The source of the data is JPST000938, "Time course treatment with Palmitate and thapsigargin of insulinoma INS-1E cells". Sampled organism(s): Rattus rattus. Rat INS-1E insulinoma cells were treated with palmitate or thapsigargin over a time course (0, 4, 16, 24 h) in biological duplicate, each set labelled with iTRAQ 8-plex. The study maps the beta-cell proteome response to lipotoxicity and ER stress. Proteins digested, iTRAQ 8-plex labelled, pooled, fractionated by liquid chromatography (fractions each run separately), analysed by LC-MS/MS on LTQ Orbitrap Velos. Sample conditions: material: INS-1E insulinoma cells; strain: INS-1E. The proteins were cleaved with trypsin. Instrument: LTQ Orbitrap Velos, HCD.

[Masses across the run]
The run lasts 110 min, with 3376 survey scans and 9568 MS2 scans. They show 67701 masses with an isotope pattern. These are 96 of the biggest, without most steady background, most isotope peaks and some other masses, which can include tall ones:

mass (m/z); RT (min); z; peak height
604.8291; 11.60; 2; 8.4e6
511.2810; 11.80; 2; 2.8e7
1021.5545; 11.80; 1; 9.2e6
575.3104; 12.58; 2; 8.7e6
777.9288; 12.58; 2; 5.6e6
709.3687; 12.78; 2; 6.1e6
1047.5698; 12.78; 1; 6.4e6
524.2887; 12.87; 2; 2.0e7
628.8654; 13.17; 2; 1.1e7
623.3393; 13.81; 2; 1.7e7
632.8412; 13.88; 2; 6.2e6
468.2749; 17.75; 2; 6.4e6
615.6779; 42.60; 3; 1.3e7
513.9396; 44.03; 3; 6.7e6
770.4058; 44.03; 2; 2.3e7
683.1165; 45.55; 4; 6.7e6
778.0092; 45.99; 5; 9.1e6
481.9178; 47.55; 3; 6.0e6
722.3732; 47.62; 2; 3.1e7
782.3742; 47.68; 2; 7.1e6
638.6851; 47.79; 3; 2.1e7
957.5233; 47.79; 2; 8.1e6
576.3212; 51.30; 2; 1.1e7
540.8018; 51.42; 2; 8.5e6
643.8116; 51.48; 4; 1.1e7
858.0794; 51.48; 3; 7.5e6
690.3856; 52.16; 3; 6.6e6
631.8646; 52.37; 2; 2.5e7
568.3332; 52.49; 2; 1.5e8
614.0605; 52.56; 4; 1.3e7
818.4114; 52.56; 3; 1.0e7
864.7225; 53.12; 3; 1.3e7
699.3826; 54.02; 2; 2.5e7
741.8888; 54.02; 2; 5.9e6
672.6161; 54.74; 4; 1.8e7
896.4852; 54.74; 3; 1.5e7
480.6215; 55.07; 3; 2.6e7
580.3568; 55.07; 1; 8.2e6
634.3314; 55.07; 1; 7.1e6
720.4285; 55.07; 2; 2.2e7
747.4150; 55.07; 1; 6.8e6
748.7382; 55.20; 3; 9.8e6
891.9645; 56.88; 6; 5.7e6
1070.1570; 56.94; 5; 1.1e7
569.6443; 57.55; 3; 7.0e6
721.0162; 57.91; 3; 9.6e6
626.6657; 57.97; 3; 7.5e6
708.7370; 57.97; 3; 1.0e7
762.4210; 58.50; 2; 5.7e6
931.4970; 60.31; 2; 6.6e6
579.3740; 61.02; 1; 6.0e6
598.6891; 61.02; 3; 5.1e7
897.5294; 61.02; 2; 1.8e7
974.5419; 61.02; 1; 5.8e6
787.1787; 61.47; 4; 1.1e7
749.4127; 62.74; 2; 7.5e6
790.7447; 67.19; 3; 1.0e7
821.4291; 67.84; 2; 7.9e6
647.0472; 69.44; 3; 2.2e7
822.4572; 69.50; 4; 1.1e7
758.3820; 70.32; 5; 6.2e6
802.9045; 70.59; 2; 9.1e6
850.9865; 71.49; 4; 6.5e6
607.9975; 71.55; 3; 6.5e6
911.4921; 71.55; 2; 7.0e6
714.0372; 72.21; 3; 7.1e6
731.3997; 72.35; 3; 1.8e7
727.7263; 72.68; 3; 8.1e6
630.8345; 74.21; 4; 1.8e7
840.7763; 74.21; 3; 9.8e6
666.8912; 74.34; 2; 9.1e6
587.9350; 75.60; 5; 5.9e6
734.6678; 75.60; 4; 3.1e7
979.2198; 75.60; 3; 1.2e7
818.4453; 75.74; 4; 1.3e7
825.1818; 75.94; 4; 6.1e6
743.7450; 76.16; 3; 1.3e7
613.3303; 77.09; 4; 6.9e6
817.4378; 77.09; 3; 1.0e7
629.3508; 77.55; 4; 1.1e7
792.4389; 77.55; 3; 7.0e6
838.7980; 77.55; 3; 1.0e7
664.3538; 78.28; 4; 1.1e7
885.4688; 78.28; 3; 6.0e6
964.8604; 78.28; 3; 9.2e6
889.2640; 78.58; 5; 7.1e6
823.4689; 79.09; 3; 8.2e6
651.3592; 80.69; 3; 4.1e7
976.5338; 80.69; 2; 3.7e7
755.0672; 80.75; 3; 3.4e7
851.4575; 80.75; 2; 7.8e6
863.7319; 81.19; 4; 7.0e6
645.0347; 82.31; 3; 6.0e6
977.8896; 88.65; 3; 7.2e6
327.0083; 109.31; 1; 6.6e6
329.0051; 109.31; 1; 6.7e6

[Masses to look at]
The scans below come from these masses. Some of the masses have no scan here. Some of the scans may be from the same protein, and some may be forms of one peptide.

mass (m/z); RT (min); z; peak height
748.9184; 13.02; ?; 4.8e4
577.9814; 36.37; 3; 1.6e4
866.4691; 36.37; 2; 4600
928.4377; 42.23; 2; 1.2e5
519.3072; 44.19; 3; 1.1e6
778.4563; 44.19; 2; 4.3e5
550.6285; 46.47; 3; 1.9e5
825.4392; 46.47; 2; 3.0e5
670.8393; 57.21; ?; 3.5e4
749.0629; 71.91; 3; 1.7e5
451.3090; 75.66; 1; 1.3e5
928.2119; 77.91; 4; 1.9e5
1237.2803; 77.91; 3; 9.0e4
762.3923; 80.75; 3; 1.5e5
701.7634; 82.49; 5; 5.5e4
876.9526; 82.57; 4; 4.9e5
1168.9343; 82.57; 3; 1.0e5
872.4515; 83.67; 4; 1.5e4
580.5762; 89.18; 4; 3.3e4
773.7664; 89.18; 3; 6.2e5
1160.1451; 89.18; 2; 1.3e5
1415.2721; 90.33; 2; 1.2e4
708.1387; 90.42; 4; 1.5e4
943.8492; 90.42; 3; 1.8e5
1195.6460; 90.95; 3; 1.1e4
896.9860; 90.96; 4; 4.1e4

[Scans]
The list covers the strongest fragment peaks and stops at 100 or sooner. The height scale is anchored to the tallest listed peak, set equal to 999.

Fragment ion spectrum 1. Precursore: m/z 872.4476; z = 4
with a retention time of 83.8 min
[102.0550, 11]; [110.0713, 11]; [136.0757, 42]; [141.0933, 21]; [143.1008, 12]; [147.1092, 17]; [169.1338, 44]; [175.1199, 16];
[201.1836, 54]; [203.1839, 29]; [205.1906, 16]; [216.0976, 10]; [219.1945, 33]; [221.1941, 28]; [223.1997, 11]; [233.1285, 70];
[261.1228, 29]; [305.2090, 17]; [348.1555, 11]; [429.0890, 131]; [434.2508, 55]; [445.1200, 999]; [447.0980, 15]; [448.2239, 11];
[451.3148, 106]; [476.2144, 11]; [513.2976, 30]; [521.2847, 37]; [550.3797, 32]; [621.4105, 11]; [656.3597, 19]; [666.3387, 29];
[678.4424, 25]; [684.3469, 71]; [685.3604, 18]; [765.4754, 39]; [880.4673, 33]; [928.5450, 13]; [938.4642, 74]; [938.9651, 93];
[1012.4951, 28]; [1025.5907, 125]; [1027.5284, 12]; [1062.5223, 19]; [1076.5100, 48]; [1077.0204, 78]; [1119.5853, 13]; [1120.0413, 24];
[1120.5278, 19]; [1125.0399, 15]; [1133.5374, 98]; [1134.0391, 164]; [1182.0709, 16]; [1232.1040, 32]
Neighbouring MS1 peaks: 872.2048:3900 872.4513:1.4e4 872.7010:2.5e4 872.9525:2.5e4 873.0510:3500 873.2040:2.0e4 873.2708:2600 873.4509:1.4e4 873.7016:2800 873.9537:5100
Peptide call: [iTRAQ8plex]-ESYPVFYLFRDGD[Dehydrated]FENPVPYSGAVK[iTRAQ8plex]
Confidence: 40%
Could also be: [iTRAQ8plex]-ESYPVFYLFRD[Dehydrated]GDFENPVPYSGAVK[iTRAQ8plex] 40%
Assigned peaks under the best match: 451.3148 y1 | 550.3797 y2 | 621.4105 y3 | 678.4424 y4 | 765.4754 y5 | 928.5450 y6 | 1025.5907 y7 | 513.2976 y7(2+) | 434.2508 b1 | 521.2847 b2 | 684.3469 b3 | 880.4673 b5 | 1027.5284 b6 | 938.4642 b13(2+) | 1076.5100 b15(2+) | 1133.5374 b16(2+) | 1182.0709 b17(2+) | 666.3387 b3-18 | 1125.0399 b16-17(2+) | 656.3597 a3 | 216.0976 internal SGA | 348.1555 internal SYP | 476.2144 internal PYSGA | 102.0550 imm(E) | 136.0757 imm(Y) | 305.2090 tag ion | 685.3604 b3 M+1 | 938.9651 b13(2+) M+1 | 1077.0204 b15(2+) M+1 | 1134.0391 b16(2+) M+1

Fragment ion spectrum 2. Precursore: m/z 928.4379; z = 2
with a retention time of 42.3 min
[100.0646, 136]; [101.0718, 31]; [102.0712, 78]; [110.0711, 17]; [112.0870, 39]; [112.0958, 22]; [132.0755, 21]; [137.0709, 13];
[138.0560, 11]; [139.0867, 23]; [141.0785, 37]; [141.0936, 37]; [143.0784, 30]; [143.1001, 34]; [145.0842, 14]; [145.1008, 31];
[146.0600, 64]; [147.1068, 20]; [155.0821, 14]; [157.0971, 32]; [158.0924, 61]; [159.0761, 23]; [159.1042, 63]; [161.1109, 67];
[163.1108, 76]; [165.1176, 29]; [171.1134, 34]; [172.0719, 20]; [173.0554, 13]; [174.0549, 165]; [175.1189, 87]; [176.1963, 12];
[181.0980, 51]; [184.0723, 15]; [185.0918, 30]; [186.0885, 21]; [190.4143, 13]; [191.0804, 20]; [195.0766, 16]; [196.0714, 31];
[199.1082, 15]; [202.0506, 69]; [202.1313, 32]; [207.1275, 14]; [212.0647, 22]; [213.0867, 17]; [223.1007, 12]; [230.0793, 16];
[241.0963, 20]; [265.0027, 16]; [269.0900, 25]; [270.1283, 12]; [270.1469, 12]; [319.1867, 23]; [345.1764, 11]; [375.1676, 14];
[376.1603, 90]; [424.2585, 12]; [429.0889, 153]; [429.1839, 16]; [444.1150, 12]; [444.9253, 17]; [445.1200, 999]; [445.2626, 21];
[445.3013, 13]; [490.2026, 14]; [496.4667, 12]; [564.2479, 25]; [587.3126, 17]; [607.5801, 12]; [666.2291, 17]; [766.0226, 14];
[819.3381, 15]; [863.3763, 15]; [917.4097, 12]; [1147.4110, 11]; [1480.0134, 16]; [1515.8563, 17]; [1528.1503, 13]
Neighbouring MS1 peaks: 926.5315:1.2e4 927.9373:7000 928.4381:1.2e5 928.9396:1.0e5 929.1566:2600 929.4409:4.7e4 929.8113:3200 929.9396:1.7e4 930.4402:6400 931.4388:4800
Peptide call: unknown

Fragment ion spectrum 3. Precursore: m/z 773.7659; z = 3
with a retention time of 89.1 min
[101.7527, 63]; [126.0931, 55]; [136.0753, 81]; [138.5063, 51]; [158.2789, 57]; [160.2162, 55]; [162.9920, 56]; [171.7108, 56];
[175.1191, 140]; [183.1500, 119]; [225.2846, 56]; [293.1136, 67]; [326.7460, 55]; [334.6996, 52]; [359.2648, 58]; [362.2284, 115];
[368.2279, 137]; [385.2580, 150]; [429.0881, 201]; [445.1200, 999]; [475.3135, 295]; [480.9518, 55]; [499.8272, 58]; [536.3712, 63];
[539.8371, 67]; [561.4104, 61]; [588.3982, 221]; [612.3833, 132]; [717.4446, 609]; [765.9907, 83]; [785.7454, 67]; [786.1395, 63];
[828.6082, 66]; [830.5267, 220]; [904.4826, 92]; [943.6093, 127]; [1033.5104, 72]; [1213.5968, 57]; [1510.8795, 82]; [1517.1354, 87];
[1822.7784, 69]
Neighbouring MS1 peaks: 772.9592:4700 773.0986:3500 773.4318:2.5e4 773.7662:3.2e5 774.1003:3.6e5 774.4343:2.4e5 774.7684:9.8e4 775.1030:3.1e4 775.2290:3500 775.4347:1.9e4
Peptide call: [iTRAQ8plex]-GLIEIISNAAEYENIPIR
Confidence: 99%
Assigned peaks: 175.1191 y1 | 385.2580 y3 | 612.3833 y5 | 904.4826 y7 | 1033.5104 y8 | 362.2284 b1 | 475.3135 b2 | 588.3982 b3 | 717.4446 b4 | 830.5267 b5 | 943.6093 b6 | 368.2279 y3-17 | 293.1136 internal EY | 136.0753 imm(Y)

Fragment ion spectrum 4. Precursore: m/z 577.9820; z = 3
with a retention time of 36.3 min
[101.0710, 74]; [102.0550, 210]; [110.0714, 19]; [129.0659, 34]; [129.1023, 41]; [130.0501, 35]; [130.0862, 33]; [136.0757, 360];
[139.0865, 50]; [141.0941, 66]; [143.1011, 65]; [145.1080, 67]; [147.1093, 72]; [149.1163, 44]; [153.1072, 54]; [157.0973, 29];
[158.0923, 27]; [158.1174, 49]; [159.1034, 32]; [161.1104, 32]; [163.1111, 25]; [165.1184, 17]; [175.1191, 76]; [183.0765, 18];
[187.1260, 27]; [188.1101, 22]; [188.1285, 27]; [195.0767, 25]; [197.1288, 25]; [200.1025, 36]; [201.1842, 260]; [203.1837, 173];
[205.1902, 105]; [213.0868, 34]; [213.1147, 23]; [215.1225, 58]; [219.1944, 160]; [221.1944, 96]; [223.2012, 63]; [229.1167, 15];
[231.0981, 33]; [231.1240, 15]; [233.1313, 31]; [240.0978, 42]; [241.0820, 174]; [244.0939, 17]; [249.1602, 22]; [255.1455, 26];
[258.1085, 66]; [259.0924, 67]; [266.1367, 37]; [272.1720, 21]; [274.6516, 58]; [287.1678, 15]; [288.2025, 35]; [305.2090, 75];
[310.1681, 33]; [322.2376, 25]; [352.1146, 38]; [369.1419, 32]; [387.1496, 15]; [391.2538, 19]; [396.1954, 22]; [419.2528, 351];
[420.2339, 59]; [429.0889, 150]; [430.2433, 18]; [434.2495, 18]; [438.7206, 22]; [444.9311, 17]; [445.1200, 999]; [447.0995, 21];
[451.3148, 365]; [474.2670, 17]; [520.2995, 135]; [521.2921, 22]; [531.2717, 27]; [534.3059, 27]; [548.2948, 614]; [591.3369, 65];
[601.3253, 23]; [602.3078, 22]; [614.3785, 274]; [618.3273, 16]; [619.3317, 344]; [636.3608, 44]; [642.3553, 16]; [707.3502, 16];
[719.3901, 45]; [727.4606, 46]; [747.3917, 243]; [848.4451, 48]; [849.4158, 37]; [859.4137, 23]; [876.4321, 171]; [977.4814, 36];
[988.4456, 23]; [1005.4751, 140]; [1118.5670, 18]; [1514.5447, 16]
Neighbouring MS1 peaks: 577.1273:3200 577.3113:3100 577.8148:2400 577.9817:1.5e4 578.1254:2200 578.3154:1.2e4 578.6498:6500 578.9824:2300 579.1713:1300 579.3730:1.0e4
Peptide call: [iTRAQ8plex]-NEAQEEIYK[iTRAQ8plex]
Confidence: 99%
Assigned peaks: 451.3148 y1 | 614.3785 y2 | 727.4606 y3 | 419.2528 b1 | 548.2948 b2 | 619.3317 b3 | 747.3917 b4 | 876.4321 b5 | 1005.4751 b6 | 1118.5670 b7 | 531.2717 b2-17 | 601.3253 b3-18 | 602.3078 b3-17 | 859.4137 b5-17 | 988.4456 b6-17 | 520.2995 a2 | 591.3369 a3 | 719.3901 a4 | 848.4451 a5 | 977.4814 a6 | 200.1025 internal AQ | 231.0981 internal EE-28 | 240.0978 internal QE-18 | 241.0820 internal EE-18 | 258.1085 internal QE | 259.0924 internal EE | 369.1419 internal QEE-18 | 387.1496 internal QEE | 101.0710 imm(Q) | 102.0550 imm(E) | 136.0757 imm(Y) | 305.2090 tag ion

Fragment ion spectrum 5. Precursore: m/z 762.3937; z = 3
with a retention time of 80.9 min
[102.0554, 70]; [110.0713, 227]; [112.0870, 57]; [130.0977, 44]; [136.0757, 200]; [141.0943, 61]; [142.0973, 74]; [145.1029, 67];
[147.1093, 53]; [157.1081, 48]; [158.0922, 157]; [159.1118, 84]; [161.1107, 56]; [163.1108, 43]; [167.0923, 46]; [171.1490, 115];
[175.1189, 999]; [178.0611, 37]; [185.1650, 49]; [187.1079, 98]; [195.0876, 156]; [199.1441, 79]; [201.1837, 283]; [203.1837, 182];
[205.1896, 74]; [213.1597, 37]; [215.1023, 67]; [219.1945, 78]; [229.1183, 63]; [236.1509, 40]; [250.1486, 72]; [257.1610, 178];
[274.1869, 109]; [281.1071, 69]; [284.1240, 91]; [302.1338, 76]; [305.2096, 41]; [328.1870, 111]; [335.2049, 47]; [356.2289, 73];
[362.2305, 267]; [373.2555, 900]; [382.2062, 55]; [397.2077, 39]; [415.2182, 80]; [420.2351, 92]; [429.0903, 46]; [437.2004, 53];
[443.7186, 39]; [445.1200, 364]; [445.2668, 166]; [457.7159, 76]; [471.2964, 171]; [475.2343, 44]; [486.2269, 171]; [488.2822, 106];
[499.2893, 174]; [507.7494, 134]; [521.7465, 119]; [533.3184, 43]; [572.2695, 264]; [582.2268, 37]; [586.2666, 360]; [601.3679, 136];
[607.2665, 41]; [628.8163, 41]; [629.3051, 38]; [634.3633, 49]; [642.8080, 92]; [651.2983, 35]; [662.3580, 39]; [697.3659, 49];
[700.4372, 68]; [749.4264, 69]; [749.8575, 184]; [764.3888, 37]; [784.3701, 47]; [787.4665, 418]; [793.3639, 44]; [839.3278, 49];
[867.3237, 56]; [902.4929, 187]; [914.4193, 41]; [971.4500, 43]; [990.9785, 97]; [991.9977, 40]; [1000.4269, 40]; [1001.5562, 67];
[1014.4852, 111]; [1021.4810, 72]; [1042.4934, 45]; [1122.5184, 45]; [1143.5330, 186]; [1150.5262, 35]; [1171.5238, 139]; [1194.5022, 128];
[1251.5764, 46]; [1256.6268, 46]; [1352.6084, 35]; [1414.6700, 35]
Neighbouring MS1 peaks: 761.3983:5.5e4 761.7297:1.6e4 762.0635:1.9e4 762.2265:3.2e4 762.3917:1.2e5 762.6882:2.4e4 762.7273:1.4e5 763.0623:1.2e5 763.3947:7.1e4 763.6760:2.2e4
Peptide call: [iTRAQ8plex]-GHYTEGAELVDSVLDVVR with a sodium ion in place of a proton (+21.982 Da); the site is not settled
Confidence: 90%
Assigned peaks: 175.1189 y1 | 274.1869 y2 | 373.2555 y3 | 488.2822 y4 | 601.3679 y5 | 700.4372 y6 | 787.4665 y7 | 902.4929 y8 | 1001.5562 y9 | 362.2305 b1 | 499.2893 b2 | 250.1486 b2(2+) | 662.3580 b3 | 382.2062 b4(2+) | 914.4193 b5 | 457.7159 b5(2+) | 971.4500 b6 | 486.2269 b6(2+) | 1042.4934 b7 | 521.7465 b7(2+) | 1171.5238 b8 | 586.2666 b8(2+) | 642.8080 b9(2+) | 749.8575 b11(2+) | 793.3639 b12(2+) | 157.1081 y1-18 | 158.0922 y1-17 | 257.1610 y2-17 | 356.2289 y3-17 | 784.3701 b12-18(2+) | 471.2964 a2 | 634.3633 a3 | 1014.4852 a7 | 1143.5330 a8 | 159.1118 internal SV-28 | 171.1490 internal VV-28 | 185.1650 internal LV-28 | 187.1079 internal SV | 199.1441 internal VV | 213.1597 internal LV | 215.1023 internal VD | 229.1183 internal LD | 284.1240 internal VDS-18 | 302.1338 internal VDS | 328.1870 internal LVD | 415.2182 internal LVDS | 102.0554 imm(E) | 110.0713 imm(H) | 112.0870 imm(R-17) | 136.0757 imm(Y) | 305.2096 tag ion

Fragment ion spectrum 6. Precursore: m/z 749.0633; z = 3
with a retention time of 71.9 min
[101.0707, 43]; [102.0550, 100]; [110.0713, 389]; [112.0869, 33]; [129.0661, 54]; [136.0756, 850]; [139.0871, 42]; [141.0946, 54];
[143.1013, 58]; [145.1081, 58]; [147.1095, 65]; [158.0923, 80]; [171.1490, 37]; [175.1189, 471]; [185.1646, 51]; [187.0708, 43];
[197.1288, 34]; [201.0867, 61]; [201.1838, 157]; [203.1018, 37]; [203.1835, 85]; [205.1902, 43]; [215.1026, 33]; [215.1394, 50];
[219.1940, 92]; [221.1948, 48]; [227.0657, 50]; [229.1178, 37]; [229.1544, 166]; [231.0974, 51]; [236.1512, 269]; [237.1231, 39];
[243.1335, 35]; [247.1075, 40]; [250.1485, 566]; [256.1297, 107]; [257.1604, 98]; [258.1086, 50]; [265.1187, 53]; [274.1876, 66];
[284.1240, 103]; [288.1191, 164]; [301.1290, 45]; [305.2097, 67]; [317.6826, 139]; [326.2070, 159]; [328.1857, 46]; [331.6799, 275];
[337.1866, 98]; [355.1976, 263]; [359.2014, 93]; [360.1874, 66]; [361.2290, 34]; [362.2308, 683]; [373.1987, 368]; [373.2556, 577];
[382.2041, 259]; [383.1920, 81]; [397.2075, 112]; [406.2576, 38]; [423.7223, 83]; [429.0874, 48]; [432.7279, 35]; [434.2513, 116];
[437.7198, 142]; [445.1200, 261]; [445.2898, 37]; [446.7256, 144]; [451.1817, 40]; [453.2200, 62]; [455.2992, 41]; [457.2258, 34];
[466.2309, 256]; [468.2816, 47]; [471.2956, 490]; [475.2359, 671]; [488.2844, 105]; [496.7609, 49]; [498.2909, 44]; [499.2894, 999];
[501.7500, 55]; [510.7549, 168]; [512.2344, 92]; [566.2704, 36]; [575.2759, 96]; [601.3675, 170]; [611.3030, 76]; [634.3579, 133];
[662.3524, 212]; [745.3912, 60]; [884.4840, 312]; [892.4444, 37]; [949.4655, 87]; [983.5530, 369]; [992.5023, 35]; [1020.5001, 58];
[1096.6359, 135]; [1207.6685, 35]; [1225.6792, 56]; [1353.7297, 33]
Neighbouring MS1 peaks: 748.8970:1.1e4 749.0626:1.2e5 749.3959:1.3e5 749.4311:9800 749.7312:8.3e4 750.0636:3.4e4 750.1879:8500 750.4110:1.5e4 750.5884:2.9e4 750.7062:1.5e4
Against scan 5, the neutral mass is about 39.99 Da lighter. Recurring here: scan 5's b2(2+), b3, b4(2+), y1, y2, y3, y4 and y5.
Peptide call: [iTRAQ8plex]-GHYTEGAELVDS[Dehydrated]VLDVVR
Confidence: 50%
Could also be: [iTRAQ8plex]-GHYTEGAELVD[Dehydrated]SVLDVVR 40%
Assigned peaks under the best match: 175.1189 y1 | 274.1876 y2 | 373.2556 y3 | 488.2844 y4 | 601.3675 y5 | 884.4840 y8 | 983.5530 y9 | 1096.6359 y10 | 1225.6792 y11 | 1353.7297 y13 | 362.2308 b1 | 499.2894 b2 | 250.1485 b2(2+) | 662.3524 b3 | 331.6799 b3(2+) | 382.2041 b4(2+) | 892.4444 b5 | 446.7256 b5(2+) | 949.4655 b6 | 475.2359 b6(2+) | 1020.5001 b7 | 510.7549 b7(2+) | 575.2759 b8(2+) | 158.0923 y1-17 | 257.1604 y2-17 | 1207.6685 y11-18 | 745.3912 b4-18 | 373.1987 b4-18(2+) | 437.7198 b5-18(2+) | 466.2309 b6-18(2+) | 501.7500 b7-18(2+) | 566.2704 b8-18(2+) | 471.2956 a2 | 634.3579 a3 | 992.5023 a7 | 101.0707 internal GA-28 | 129.0661 internal GA | 187.0708 internal EG | 201.0867 internal AE | 203.1018 internal TE-28 | 215.1026 internal VD | 215.1394 internal EL-28 | 229.1178 internal LD | 231.0974 internal TE | 237.1231 internal YT-28 | 243.1335 internal EL | 247.1075 internal YT-18 | 258.1086 internal EGA | 265.1187 internal YT | 284.1240 internal VDS[Dehydrated] | 288.1191 internal TEG | 301.1290 internal HY | 328.1857 internal LVD | 383.1920 internal VDS[Dehydrated]V | 397.2075 internal LVDS[Dehydrated] | 451.1817 internal YTEG | 457.2258 internal ELVD | 102.0550 imm(E) | 110.0713 imm(H) | 112.0869 imm(R-17) | 136.0756 imm(Y) | 305.2097 tag ion

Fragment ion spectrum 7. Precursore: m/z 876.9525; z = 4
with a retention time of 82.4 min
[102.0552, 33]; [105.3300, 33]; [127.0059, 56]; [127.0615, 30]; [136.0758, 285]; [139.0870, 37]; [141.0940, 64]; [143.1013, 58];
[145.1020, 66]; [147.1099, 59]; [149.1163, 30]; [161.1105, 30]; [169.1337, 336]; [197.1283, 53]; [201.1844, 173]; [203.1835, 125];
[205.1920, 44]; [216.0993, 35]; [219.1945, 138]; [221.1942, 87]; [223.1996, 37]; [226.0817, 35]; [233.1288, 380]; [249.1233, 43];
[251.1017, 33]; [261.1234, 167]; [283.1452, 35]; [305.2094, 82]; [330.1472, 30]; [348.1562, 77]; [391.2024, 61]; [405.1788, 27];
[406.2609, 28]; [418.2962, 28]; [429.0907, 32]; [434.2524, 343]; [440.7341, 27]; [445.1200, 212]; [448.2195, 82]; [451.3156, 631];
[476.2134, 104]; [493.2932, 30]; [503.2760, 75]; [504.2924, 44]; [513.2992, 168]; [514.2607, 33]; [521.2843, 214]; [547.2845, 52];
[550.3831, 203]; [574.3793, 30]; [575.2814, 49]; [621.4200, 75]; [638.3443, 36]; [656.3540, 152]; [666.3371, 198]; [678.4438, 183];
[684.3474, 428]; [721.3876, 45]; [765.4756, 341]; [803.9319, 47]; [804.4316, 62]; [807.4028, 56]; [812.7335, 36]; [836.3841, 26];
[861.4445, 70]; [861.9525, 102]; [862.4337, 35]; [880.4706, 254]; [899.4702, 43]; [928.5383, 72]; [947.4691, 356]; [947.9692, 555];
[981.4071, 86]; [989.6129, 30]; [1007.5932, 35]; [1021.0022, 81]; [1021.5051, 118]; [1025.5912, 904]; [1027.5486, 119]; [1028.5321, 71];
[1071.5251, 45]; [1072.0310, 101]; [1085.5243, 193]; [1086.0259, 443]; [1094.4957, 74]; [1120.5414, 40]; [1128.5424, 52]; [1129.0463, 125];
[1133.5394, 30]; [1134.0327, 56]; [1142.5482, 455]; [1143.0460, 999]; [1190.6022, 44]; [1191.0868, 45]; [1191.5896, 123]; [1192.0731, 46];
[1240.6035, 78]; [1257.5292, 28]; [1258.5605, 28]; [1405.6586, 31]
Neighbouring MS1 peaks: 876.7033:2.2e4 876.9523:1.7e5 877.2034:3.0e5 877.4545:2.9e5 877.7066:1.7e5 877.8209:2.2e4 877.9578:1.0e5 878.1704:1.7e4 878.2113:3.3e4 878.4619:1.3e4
Peptide call: [iTRAQ8plex]-ESYPVFYLFRDGDFENPVPYSGAVK[iTRAQ8plex]
Confidence: 99%
Assigned peaks: 451.3156 y1 | 550.3831 y2 | 621.4200 y3 | 678.4438 y4 | 765.4756 y5 | 928.5383 y6 | 1025.5912 y7 | 513.2992 y7(2+) | 434.2524 b1 | 521.2843 b2 | 684.3474 b3 | 880.4706 b5 | 1190.6022 b7 | 803.9319 b10(2+) | 861.4445 b11(2+) | 947.4691 b13(2+) | 1021.0022 b14(2+) | 1085.5243 b15(2+) | 1142.5482 b16(2+) | 1240.6035 b18(2+) | 504.2924 y7-18(2+) | 503.2760 b2-18 | 666.3371 b3-18 | 1133.5394 b16-18(2+) | 1134.0327 b16-17(2+) | 1405.6586 b21-17(2+) | 406.2609 a1 | 493.2932 a2 | 656.3540 a3 | 169.1337 internal PV-28 | 197.1283 internal PV | 216.0993 internal SGA | 233.1288 internal YP-28 | 251.1017 internal SY | 261.1234 internal YP | 330.1472 internal SYP-18 | 348.1562 internal SYP | 405.1788 internal PYSG | 476.2134 internal PYSGA | 575.2814 internal PYSGAV | 102.0552 imm(E) | 136.0758 imm(Y) | 305.2094 tag ion | 804.4316 b10(2+) M+1 | 861.9525 b11(2+) M+1 | 947.9692 b13(2+) M+1 | 1021.5051 b14(2+) M+1 | 1086.0259 b15(2+) M+1 | 1143.0460 b16(2+) M+1

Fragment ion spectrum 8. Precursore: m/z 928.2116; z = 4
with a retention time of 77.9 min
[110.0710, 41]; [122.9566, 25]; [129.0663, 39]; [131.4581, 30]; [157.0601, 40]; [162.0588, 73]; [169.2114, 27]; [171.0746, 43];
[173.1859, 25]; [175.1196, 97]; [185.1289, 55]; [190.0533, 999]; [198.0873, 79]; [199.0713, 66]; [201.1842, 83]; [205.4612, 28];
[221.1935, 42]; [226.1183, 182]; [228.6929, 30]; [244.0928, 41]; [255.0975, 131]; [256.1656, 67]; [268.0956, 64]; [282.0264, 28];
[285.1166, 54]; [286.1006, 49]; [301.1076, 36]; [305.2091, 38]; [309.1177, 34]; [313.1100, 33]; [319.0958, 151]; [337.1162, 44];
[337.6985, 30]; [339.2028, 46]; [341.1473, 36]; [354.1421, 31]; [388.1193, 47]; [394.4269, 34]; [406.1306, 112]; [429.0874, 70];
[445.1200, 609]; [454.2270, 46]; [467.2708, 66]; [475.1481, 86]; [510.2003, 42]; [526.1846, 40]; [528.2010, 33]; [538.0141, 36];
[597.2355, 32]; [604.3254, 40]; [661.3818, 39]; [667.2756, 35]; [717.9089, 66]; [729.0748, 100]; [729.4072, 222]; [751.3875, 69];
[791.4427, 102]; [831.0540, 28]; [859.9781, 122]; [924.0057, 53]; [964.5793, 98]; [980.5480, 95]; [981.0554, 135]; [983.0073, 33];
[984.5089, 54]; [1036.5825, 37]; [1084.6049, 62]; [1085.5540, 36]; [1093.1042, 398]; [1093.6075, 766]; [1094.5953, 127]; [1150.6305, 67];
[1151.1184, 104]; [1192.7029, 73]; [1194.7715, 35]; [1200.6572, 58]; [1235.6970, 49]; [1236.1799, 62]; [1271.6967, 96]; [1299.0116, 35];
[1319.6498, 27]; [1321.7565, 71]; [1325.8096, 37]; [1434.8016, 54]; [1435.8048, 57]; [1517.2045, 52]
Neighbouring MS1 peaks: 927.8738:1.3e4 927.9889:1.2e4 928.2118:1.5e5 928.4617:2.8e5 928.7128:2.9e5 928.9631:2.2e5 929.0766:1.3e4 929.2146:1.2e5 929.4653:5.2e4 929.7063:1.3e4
Peptide call: [Acetyl]-M[Oxidation]ESSSSSSGSALAAVDPQLQHFIEVETQK[iTRAQ8plex]QR
Confidence: 99%
Assigned peaks: 175.1196 y1 | 964.5793 y5 | 1093.6075 y6 | 1192.7029 y7 | 1321.7565 y8 | 661.3818 y8(2+) | 1434.8016 y9 | 717.9089 y9(2+) | 791.4427 y10(2+) | 859.9781 y11(2+) | 924.0057 y12(2+) | 980.5480 y13(2+) | 1093.1042 y15(2+) | 729.0748 y15(3+) | 1150.6305 y16(2+) | 1235.6970 y18(2+) | 190.0533 b1 | 319.0958 b2 | 406.1306 b3 | 1084.6049 y15-17(2+) | 255.0975 b2-64 | 388.1193 b3-18 | 475.1481 b4-18 | 162.0588 a1 | 185.1289 internal AL | 226.1183 internal PQ | 256.1656 internal ALA | 339.2028 internal PQL | 341.1473 internal DPQ | 454.2270 internal DPQL | 604.3254 internal PQLQH | 751.3875 internal PQLQHF | 110.0710 imm(H) | 305.2091 tag ion | 729.4072 y15(3+) M+1 | 981.0554 y13(2+) M+1 | 1094.5953 y6 M+1 | 1151.1184 y16(2+) M+1 | 1236.1799 y18(2+) M+1 | 1435.8048 y9 M+1

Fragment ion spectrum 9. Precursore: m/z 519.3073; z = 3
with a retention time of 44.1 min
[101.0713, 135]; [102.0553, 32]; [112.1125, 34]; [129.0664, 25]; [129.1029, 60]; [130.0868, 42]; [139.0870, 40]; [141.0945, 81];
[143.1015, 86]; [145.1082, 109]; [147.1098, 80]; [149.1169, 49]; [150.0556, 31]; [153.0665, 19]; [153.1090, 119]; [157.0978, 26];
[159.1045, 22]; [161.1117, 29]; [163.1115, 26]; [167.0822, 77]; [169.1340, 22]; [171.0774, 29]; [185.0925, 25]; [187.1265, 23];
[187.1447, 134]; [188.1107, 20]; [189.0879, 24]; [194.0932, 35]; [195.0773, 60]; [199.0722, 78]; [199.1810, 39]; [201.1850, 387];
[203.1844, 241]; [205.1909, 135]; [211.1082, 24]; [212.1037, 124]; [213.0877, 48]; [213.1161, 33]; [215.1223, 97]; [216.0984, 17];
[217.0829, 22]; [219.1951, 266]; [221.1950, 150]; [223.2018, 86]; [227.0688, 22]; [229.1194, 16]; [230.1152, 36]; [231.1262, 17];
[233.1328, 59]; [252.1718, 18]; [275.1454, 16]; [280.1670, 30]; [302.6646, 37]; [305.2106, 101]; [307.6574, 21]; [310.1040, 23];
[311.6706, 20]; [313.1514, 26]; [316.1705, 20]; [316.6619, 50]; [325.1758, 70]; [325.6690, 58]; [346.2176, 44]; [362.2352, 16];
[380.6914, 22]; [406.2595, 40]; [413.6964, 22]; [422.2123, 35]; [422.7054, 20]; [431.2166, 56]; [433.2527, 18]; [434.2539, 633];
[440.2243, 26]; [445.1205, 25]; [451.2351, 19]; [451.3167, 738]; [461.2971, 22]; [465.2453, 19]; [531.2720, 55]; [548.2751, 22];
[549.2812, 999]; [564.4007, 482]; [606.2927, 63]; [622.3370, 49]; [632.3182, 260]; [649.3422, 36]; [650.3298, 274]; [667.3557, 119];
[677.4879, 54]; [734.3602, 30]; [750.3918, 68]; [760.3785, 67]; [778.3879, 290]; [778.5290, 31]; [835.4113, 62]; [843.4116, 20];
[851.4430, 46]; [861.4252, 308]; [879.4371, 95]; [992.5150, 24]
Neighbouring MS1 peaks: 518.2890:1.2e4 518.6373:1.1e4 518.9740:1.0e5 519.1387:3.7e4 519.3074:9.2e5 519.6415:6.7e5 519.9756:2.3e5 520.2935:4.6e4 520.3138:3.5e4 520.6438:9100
Peptide call: [iTRAQ8plex]-EDTQTLLK[iTRAQ8plex]
Confidence: 95%
Assigned peaks: 451.3167 y1 | 564.4007 y2 | 677.4879 y3 | 778.5290 y4 | 434.2539 b1 | 549.2812 b2 | 650.3298 b3 | 778.3879 b4 | 879.4371 b5 | 992.5150 b6 | 531.2720 b2-18 | 632.3182 b3-18 | 760.3785 b4-18 | 861.4252 b5-18 | 406.2595 a1 | 622.3370 a3 | 750.3918 a4 | 851.4430 a5 | 189.0879 internal DT-28 | 199.0722 internal DT-18 | 212.1037 internal TQ-18 | 217.0829 internal DT | 230.1152 internal TQ | 101.0713 imm(Q) | 102.0553 imm(E) | 305.2106 tag ion

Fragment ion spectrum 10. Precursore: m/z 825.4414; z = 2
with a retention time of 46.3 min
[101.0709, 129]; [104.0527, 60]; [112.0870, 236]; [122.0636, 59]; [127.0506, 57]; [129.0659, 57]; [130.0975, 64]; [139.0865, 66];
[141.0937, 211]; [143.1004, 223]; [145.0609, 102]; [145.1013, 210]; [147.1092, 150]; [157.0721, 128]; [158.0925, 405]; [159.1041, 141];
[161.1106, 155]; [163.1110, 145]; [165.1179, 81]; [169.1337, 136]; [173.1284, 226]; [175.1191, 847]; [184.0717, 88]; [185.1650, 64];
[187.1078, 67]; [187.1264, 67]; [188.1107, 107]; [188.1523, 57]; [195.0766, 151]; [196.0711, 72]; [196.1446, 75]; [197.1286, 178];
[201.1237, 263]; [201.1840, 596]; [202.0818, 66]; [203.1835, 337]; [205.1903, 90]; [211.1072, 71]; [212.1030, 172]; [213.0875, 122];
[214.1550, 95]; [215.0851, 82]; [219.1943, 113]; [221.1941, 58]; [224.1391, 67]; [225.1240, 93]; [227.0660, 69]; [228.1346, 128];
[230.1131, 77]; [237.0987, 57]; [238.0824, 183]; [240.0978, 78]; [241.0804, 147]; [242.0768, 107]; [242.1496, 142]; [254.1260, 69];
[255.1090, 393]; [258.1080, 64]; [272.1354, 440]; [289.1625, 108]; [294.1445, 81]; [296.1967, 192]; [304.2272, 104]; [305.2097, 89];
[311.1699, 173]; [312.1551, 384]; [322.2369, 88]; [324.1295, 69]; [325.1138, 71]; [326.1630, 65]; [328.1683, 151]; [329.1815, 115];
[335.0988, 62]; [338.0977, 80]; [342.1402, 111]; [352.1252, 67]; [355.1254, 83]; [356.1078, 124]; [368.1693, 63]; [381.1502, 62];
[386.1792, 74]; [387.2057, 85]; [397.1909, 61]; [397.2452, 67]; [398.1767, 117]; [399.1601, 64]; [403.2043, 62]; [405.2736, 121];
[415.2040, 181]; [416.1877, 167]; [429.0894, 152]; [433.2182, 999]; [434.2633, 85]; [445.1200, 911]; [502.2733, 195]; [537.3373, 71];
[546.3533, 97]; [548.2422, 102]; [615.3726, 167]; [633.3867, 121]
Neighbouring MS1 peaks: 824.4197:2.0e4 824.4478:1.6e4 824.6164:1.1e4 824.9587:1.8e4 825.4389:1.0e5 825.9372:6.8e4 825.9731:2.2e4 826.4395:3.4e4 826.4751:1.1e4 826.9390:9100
Peptide call: [iTRAQ8plex]-QLSLVQEDGSNR
Confidence: 99%
Assigned peaks: 175.1191 y1 | 289.1625 y2 | 433.2182 y4 | 548.2422 y5 | 546.3533 b2 | 633.3867 b3 | 158.0925 y1-17 | 272.1354 y2-17 | 415.2040 y4-18 | 416.1877 y4-17 | 615.3726 b3-18 | 405.2736 a1 | 101.0709 imm(Q) | 112.0870 imm(R-17) | 305.2097 tag ion

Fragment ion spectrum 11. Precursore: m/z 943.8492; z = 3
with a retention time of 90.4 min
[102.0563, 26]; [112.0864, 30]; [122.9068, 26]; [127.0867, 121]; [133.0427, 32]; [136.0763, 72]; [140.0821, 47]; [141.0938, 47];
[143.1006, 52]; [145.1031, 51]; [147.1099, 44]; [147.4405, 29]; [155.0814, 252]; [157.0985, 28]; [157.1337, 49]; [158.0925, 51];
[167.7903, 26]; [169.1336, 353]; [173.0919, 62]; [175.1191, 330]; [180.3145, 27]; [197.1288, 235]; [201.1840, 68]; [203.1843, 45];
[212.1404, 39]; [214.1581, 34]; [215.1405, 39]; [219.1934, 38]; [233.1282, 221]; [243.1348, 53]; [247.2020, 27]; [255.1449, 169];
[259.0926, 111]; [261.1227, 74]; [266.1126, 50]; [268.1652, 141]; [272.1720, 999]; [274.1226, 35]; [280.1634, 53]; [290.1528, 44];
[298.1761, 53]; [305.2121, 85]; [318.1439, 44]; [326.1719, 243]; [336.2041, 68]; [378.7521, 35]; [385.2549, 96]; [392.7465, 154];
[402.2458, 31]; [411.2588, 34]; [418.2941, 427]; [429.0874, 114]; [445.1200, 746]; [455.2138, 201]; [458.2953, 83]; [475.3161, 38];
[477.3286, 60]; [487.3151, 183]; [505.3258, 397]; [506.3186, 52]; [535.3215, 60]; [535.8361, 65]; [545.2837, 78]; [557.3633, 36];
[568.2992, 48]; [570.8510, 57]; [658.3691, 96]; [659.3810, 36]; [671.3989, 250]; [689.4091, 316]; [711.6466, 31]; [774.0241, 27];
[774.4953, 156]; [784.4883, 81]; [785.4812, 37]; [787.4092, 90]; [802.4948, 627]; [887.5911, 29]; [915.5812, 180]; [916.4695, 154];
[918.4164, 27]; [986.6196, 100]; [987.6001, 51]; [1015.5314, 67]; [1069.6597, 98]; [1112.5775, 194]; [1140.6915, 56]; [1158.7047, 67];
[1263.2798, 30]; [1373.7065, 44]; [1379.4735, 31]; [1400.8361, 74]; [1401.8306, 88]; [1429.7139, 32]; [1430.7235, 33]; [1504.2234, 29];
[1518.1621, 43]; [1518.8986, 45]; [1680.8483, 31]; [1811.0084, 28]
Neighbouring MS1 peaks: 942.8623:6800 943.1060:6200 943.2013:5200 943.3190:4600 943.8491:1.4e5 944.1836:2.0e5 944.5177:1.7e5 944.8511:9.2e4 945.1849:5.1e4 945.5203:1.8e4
Peptide call: [iTRAQ8plex]-LSPSLLATALEGPYPVEEIC[Carbamidomethyl]LPR
Confidence: 99%
Assigned peaks: 175.1191 y1 | 272.1720 y2 | 385.2549 y3 | 545.2837 y4 | 658.3691 y5 | 787.4092 y6 | 916.4695 y7 | 1015.5314 y8 | 1112.5775 y9 | 1429.7139 y12 | 418.2941 b1 | 505.3258 b2 | 689.4091 b4 | 802.4948 b5 | 915.5812 b6 | 986.6196 b7 | 1158.7047 b9 | 1400.8361 b11 | 158.0925 y1-17 | 255.1449 y2-17 | 487.3151 b2-18 | 671.3989 b4-18 | 784.4883 b5-18 | 1069.6597 b8-18 | 1140.6915 b9-18 | 477.3286 a2 | 774.4953 a5 | 887.5911 a6 | 127.0867 internal GP-28 | 155.0814 internal GP | 169.1336 internal PV-28 | 173.0919 internal AT | 197.1288 internal PV | 215.1405 internal LE-28 | 233.1282 internal PY-28 | 243.1348 internal LE | 259.0926 internal EE | 261.1227 internal PY | 274.1226 internal IC[Carbamidomethyl] | 280.1634 internal PSL-18 | 298.1761 internal PSL | 318.1439 internal GPY | 326.1719 internal PVE | 411.2588 internal PSLL | 455.2138 internal PVEE | 568.2992 internal PVEEI | 102.0563 imm(E) | 112.0864 imm(R-17) | 133.0427 imm(C(cam)) | 136.0763 imm(Y) | 305.2121 tag ion | 659.3810 y5 M+1 | 785.4812 b5-18 M+1 | 1401.8306 b11 M+1 | 1430.7235 y12 M+1

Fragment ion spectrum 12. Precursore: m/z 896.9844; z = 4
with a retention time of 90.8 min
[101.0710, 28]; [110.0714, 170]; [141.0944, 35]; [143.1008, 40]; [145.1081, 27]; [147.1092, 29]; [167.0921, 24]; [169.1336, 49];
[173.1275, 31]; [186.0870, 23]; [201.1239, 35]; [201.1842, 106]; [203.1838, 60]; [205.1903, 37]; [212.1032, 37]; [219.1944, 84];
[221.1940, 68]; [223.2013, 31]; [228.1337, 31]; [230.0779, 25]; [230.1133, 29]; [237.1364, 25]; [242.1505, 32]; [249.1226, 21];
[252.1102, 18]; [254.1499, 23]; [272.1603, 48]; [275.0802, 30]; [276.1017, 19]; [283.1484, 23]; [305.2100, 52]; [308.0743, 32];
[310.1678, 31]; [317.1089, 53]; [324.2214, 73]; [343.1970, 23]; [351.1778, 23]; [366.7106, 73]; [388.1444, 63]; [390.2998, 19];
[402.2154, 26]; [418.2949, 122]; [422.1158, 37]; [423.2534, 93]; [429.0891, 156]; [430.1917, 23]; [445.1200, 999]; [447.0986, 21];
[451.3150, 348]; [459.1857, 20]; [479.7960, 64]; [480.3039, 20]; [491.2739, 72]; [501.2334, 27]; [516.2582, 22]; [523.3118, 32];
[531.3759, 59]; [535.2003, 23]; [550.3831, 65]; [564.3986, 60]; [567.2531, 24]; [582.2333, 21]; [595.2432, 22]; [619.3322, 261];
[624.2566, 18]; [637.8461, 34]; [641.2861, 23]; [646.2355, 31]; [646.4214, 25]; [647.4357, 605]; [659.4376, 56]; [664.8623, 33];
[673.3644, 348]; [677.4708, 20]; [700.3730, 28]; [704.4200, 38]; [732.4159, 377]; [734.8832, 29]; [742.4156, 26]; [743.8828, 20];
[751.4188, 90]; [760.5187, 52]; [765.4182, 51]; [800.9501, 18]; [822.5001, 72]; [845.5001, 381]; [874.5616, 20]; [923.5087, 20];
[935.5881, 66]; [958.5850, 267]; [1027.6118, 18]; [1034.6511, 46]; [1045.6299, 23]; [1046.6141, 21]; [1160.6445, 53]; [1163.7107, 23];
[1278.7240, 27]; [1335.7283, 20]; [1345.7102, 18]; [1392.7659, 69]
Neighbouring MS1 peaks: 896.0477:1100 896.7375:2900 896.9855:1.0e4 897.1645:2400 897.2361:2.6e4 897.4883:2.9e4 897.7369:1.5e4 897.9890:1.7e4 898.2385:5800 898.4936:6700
Peptide call: [iTRAQ8plex]-GEQILLSDNAASLAVQTFLQM[Oxidation]C[Carbamidomethyl]NLPVK[iTRAQ8plex]
Confidence: 99%
Assigned peaks: 451.3150 y1 | 550.3831 y2 | 647.4357 y3 | 324.2214 y3(2+) | 760.5187 y4 | 874.5616 y5 | 491.2739 b2 | 619.3322 b3 | 732.4159 b4 | 845.5001 b5 | 958.5850 b6 | 1160.6445 b8 | 1345.7102 b10 | 1027.6118 b7-18 | 704.4200 a4 | 212.1032 internal AAS-18 | 230.1133 internal AAS | 254.1499 internal ASL-18 | 272.1603 internal ASL | 317.1089 internal SDN | 343.1970 internal AASL | 388.1444 internal SDNA | 422.1158 internal M[Oxidation]C[Carbamidomethyl]N | 430.1917 internal LSDN | 535.2003 internal M[Oxidation]C[Carbamidomethyl]NL | 101.0710 imm(Q) | 305.2100 tag ion

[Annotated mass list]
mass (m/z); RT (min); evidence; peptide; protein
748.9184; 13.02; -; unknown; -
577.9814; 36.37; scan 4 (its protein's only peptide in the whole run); [iTRAQ8plex]-NEAQEEIYK[iTRAQ8plex]; Gnl2 (rests on one peptide)
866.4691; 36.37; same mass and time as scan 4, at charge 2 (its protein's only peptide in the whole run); [iTRAQ8plex]-NEAQEEIYK[iTRAQ8plex]; Gnl2 (rests on one peptide)
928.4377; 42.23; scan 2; unknown; -
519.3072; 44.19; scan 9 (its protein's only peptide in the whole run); [iTRAQ8plex]-EDTQTLLK[iTRAQ8plex]; Eef1e1 (rests on one peptide)
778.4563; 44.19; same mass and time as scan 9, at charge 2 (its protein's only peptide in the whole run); [iTRAQ8plex]-EDTQTLLK[iTRAQ8plex]; Eef1e1 (rests on one peptide)
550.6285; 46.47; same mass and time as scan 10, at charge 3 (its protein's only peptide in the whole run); [iTRAQ8plex]-QLSLVQEDGSNR; Ncaph2 (rests on one peptide)
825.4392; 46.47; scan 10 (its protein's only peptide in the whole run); [iTRAQ8plex]-QLSLVQEDGSNR; Ncaph2 (rests on one peptide)
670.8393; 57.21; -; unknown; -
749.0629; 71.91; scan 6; [iTRAQ8plex]-GHYTEGAELVDS[Dehydrated]VLDVVR (site uncertain); Tubb4b (or a close relative)
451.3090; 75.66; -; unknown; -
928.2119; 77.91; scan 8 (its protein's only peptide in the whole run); [Acetyl]-M[Oxidation]ESSSSSSGSALAAVDPQLQHFIEVETQK[iTRAQ8plex]QR; Timm8a (rests on one peptide)
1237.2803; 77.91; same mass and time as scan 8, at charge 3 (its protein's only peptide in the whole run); [Acetyl]-M[Oxidation]ESSSSSSGSALAAVDPQLQHFIEVETQK[iTRAQ8plex]QR; Timm8a (rests on one peptide)
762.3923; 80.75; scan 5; [iTRAQ8plex]-GHYTEGAELVDSVLDVVR and a sodium ion in place of a proton (+21.982 Da), position not fixed by the fragments; Tubb4b (or a close relative)
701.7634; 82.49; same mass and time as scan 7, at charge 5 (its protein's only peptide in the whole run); [iTRAQ8plex]-ESYPVFYLFRDGDFENPVPYSGAVK[iTRAQ8plex]; Erp29 (rests on one peptide)
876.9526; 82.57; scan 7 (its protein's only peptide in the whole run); [iTRAQ8plex]-ESYPVFYLFRDGDFENPVPYSGAVK[iTRAQ8plex]; Erp29 (rests on one peptide)
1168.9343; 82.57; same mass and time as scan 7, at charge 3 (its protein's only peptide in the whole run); [iTRAQ8plex]-ESYPVFYLFRDGDFENPVPYSGAVK[iTRAQ8plex]; Erp29 (rests on one peptide)
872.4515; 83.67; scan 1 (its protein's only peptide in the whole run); [iTRAQ8plex]-ESYPVFYLFRDGD[Dehydrated]FENPVPYSGAVK[iTRAQ8plex] (only a guess); Erp29, if the peptide is right (rests on one peptide)
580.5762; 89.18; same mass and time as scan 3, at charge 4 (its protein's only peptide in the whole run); [iTRAQ8plex]-GLIEIISNAAEYENIPIR; Snrnp200 (rests on one peptide)
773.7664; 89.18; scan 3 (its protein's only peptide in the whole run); [iTRAQ8plex]-GLIEIISNAAEYENIPIR; Snrnp200 (rests on one peptide)
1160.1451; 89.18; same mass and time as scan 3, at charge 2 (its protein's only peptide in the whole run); [iTRAQ8plex]-GLIEIISNAAEYENIPIR; Snrnp200 (rests on one peptide)
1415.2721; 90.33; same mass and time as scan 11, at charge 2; [iTRAQ8plex]-LSPSLLATALEGPYPVEEIC[Carbamidomethyl]LPR; Scrib
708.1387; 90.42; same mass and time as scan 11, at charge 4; [iTRAQ8plex]-LSPSLLATALEGPYPVEEIC[Carbamidomethyl]LPR; Scrib
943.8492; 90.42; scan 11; [iTRAQ8plex]-LSPSLLATALEGPYPVEEIC[Carbamidomethyl]LPR; Scrib
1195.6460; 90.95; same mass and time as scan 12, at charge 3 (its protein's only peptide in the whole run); [iTRAQ8plex]-GEQILLSDNAASLAVQTFLQM[Oxidation]C[Carbamidomethyl]NLPVK[iTRAQ8plex]; Mtx2 (rests on one peptide)
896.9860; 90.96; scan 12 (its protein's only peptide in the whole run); [iTRAQ8plex]-GEQILLSDNAASLAVQTFLQM[Oxidation]C[Carbamidomethyl]NLPVK[iTRAQ8plex]; Mtx2 (rests on one peptide)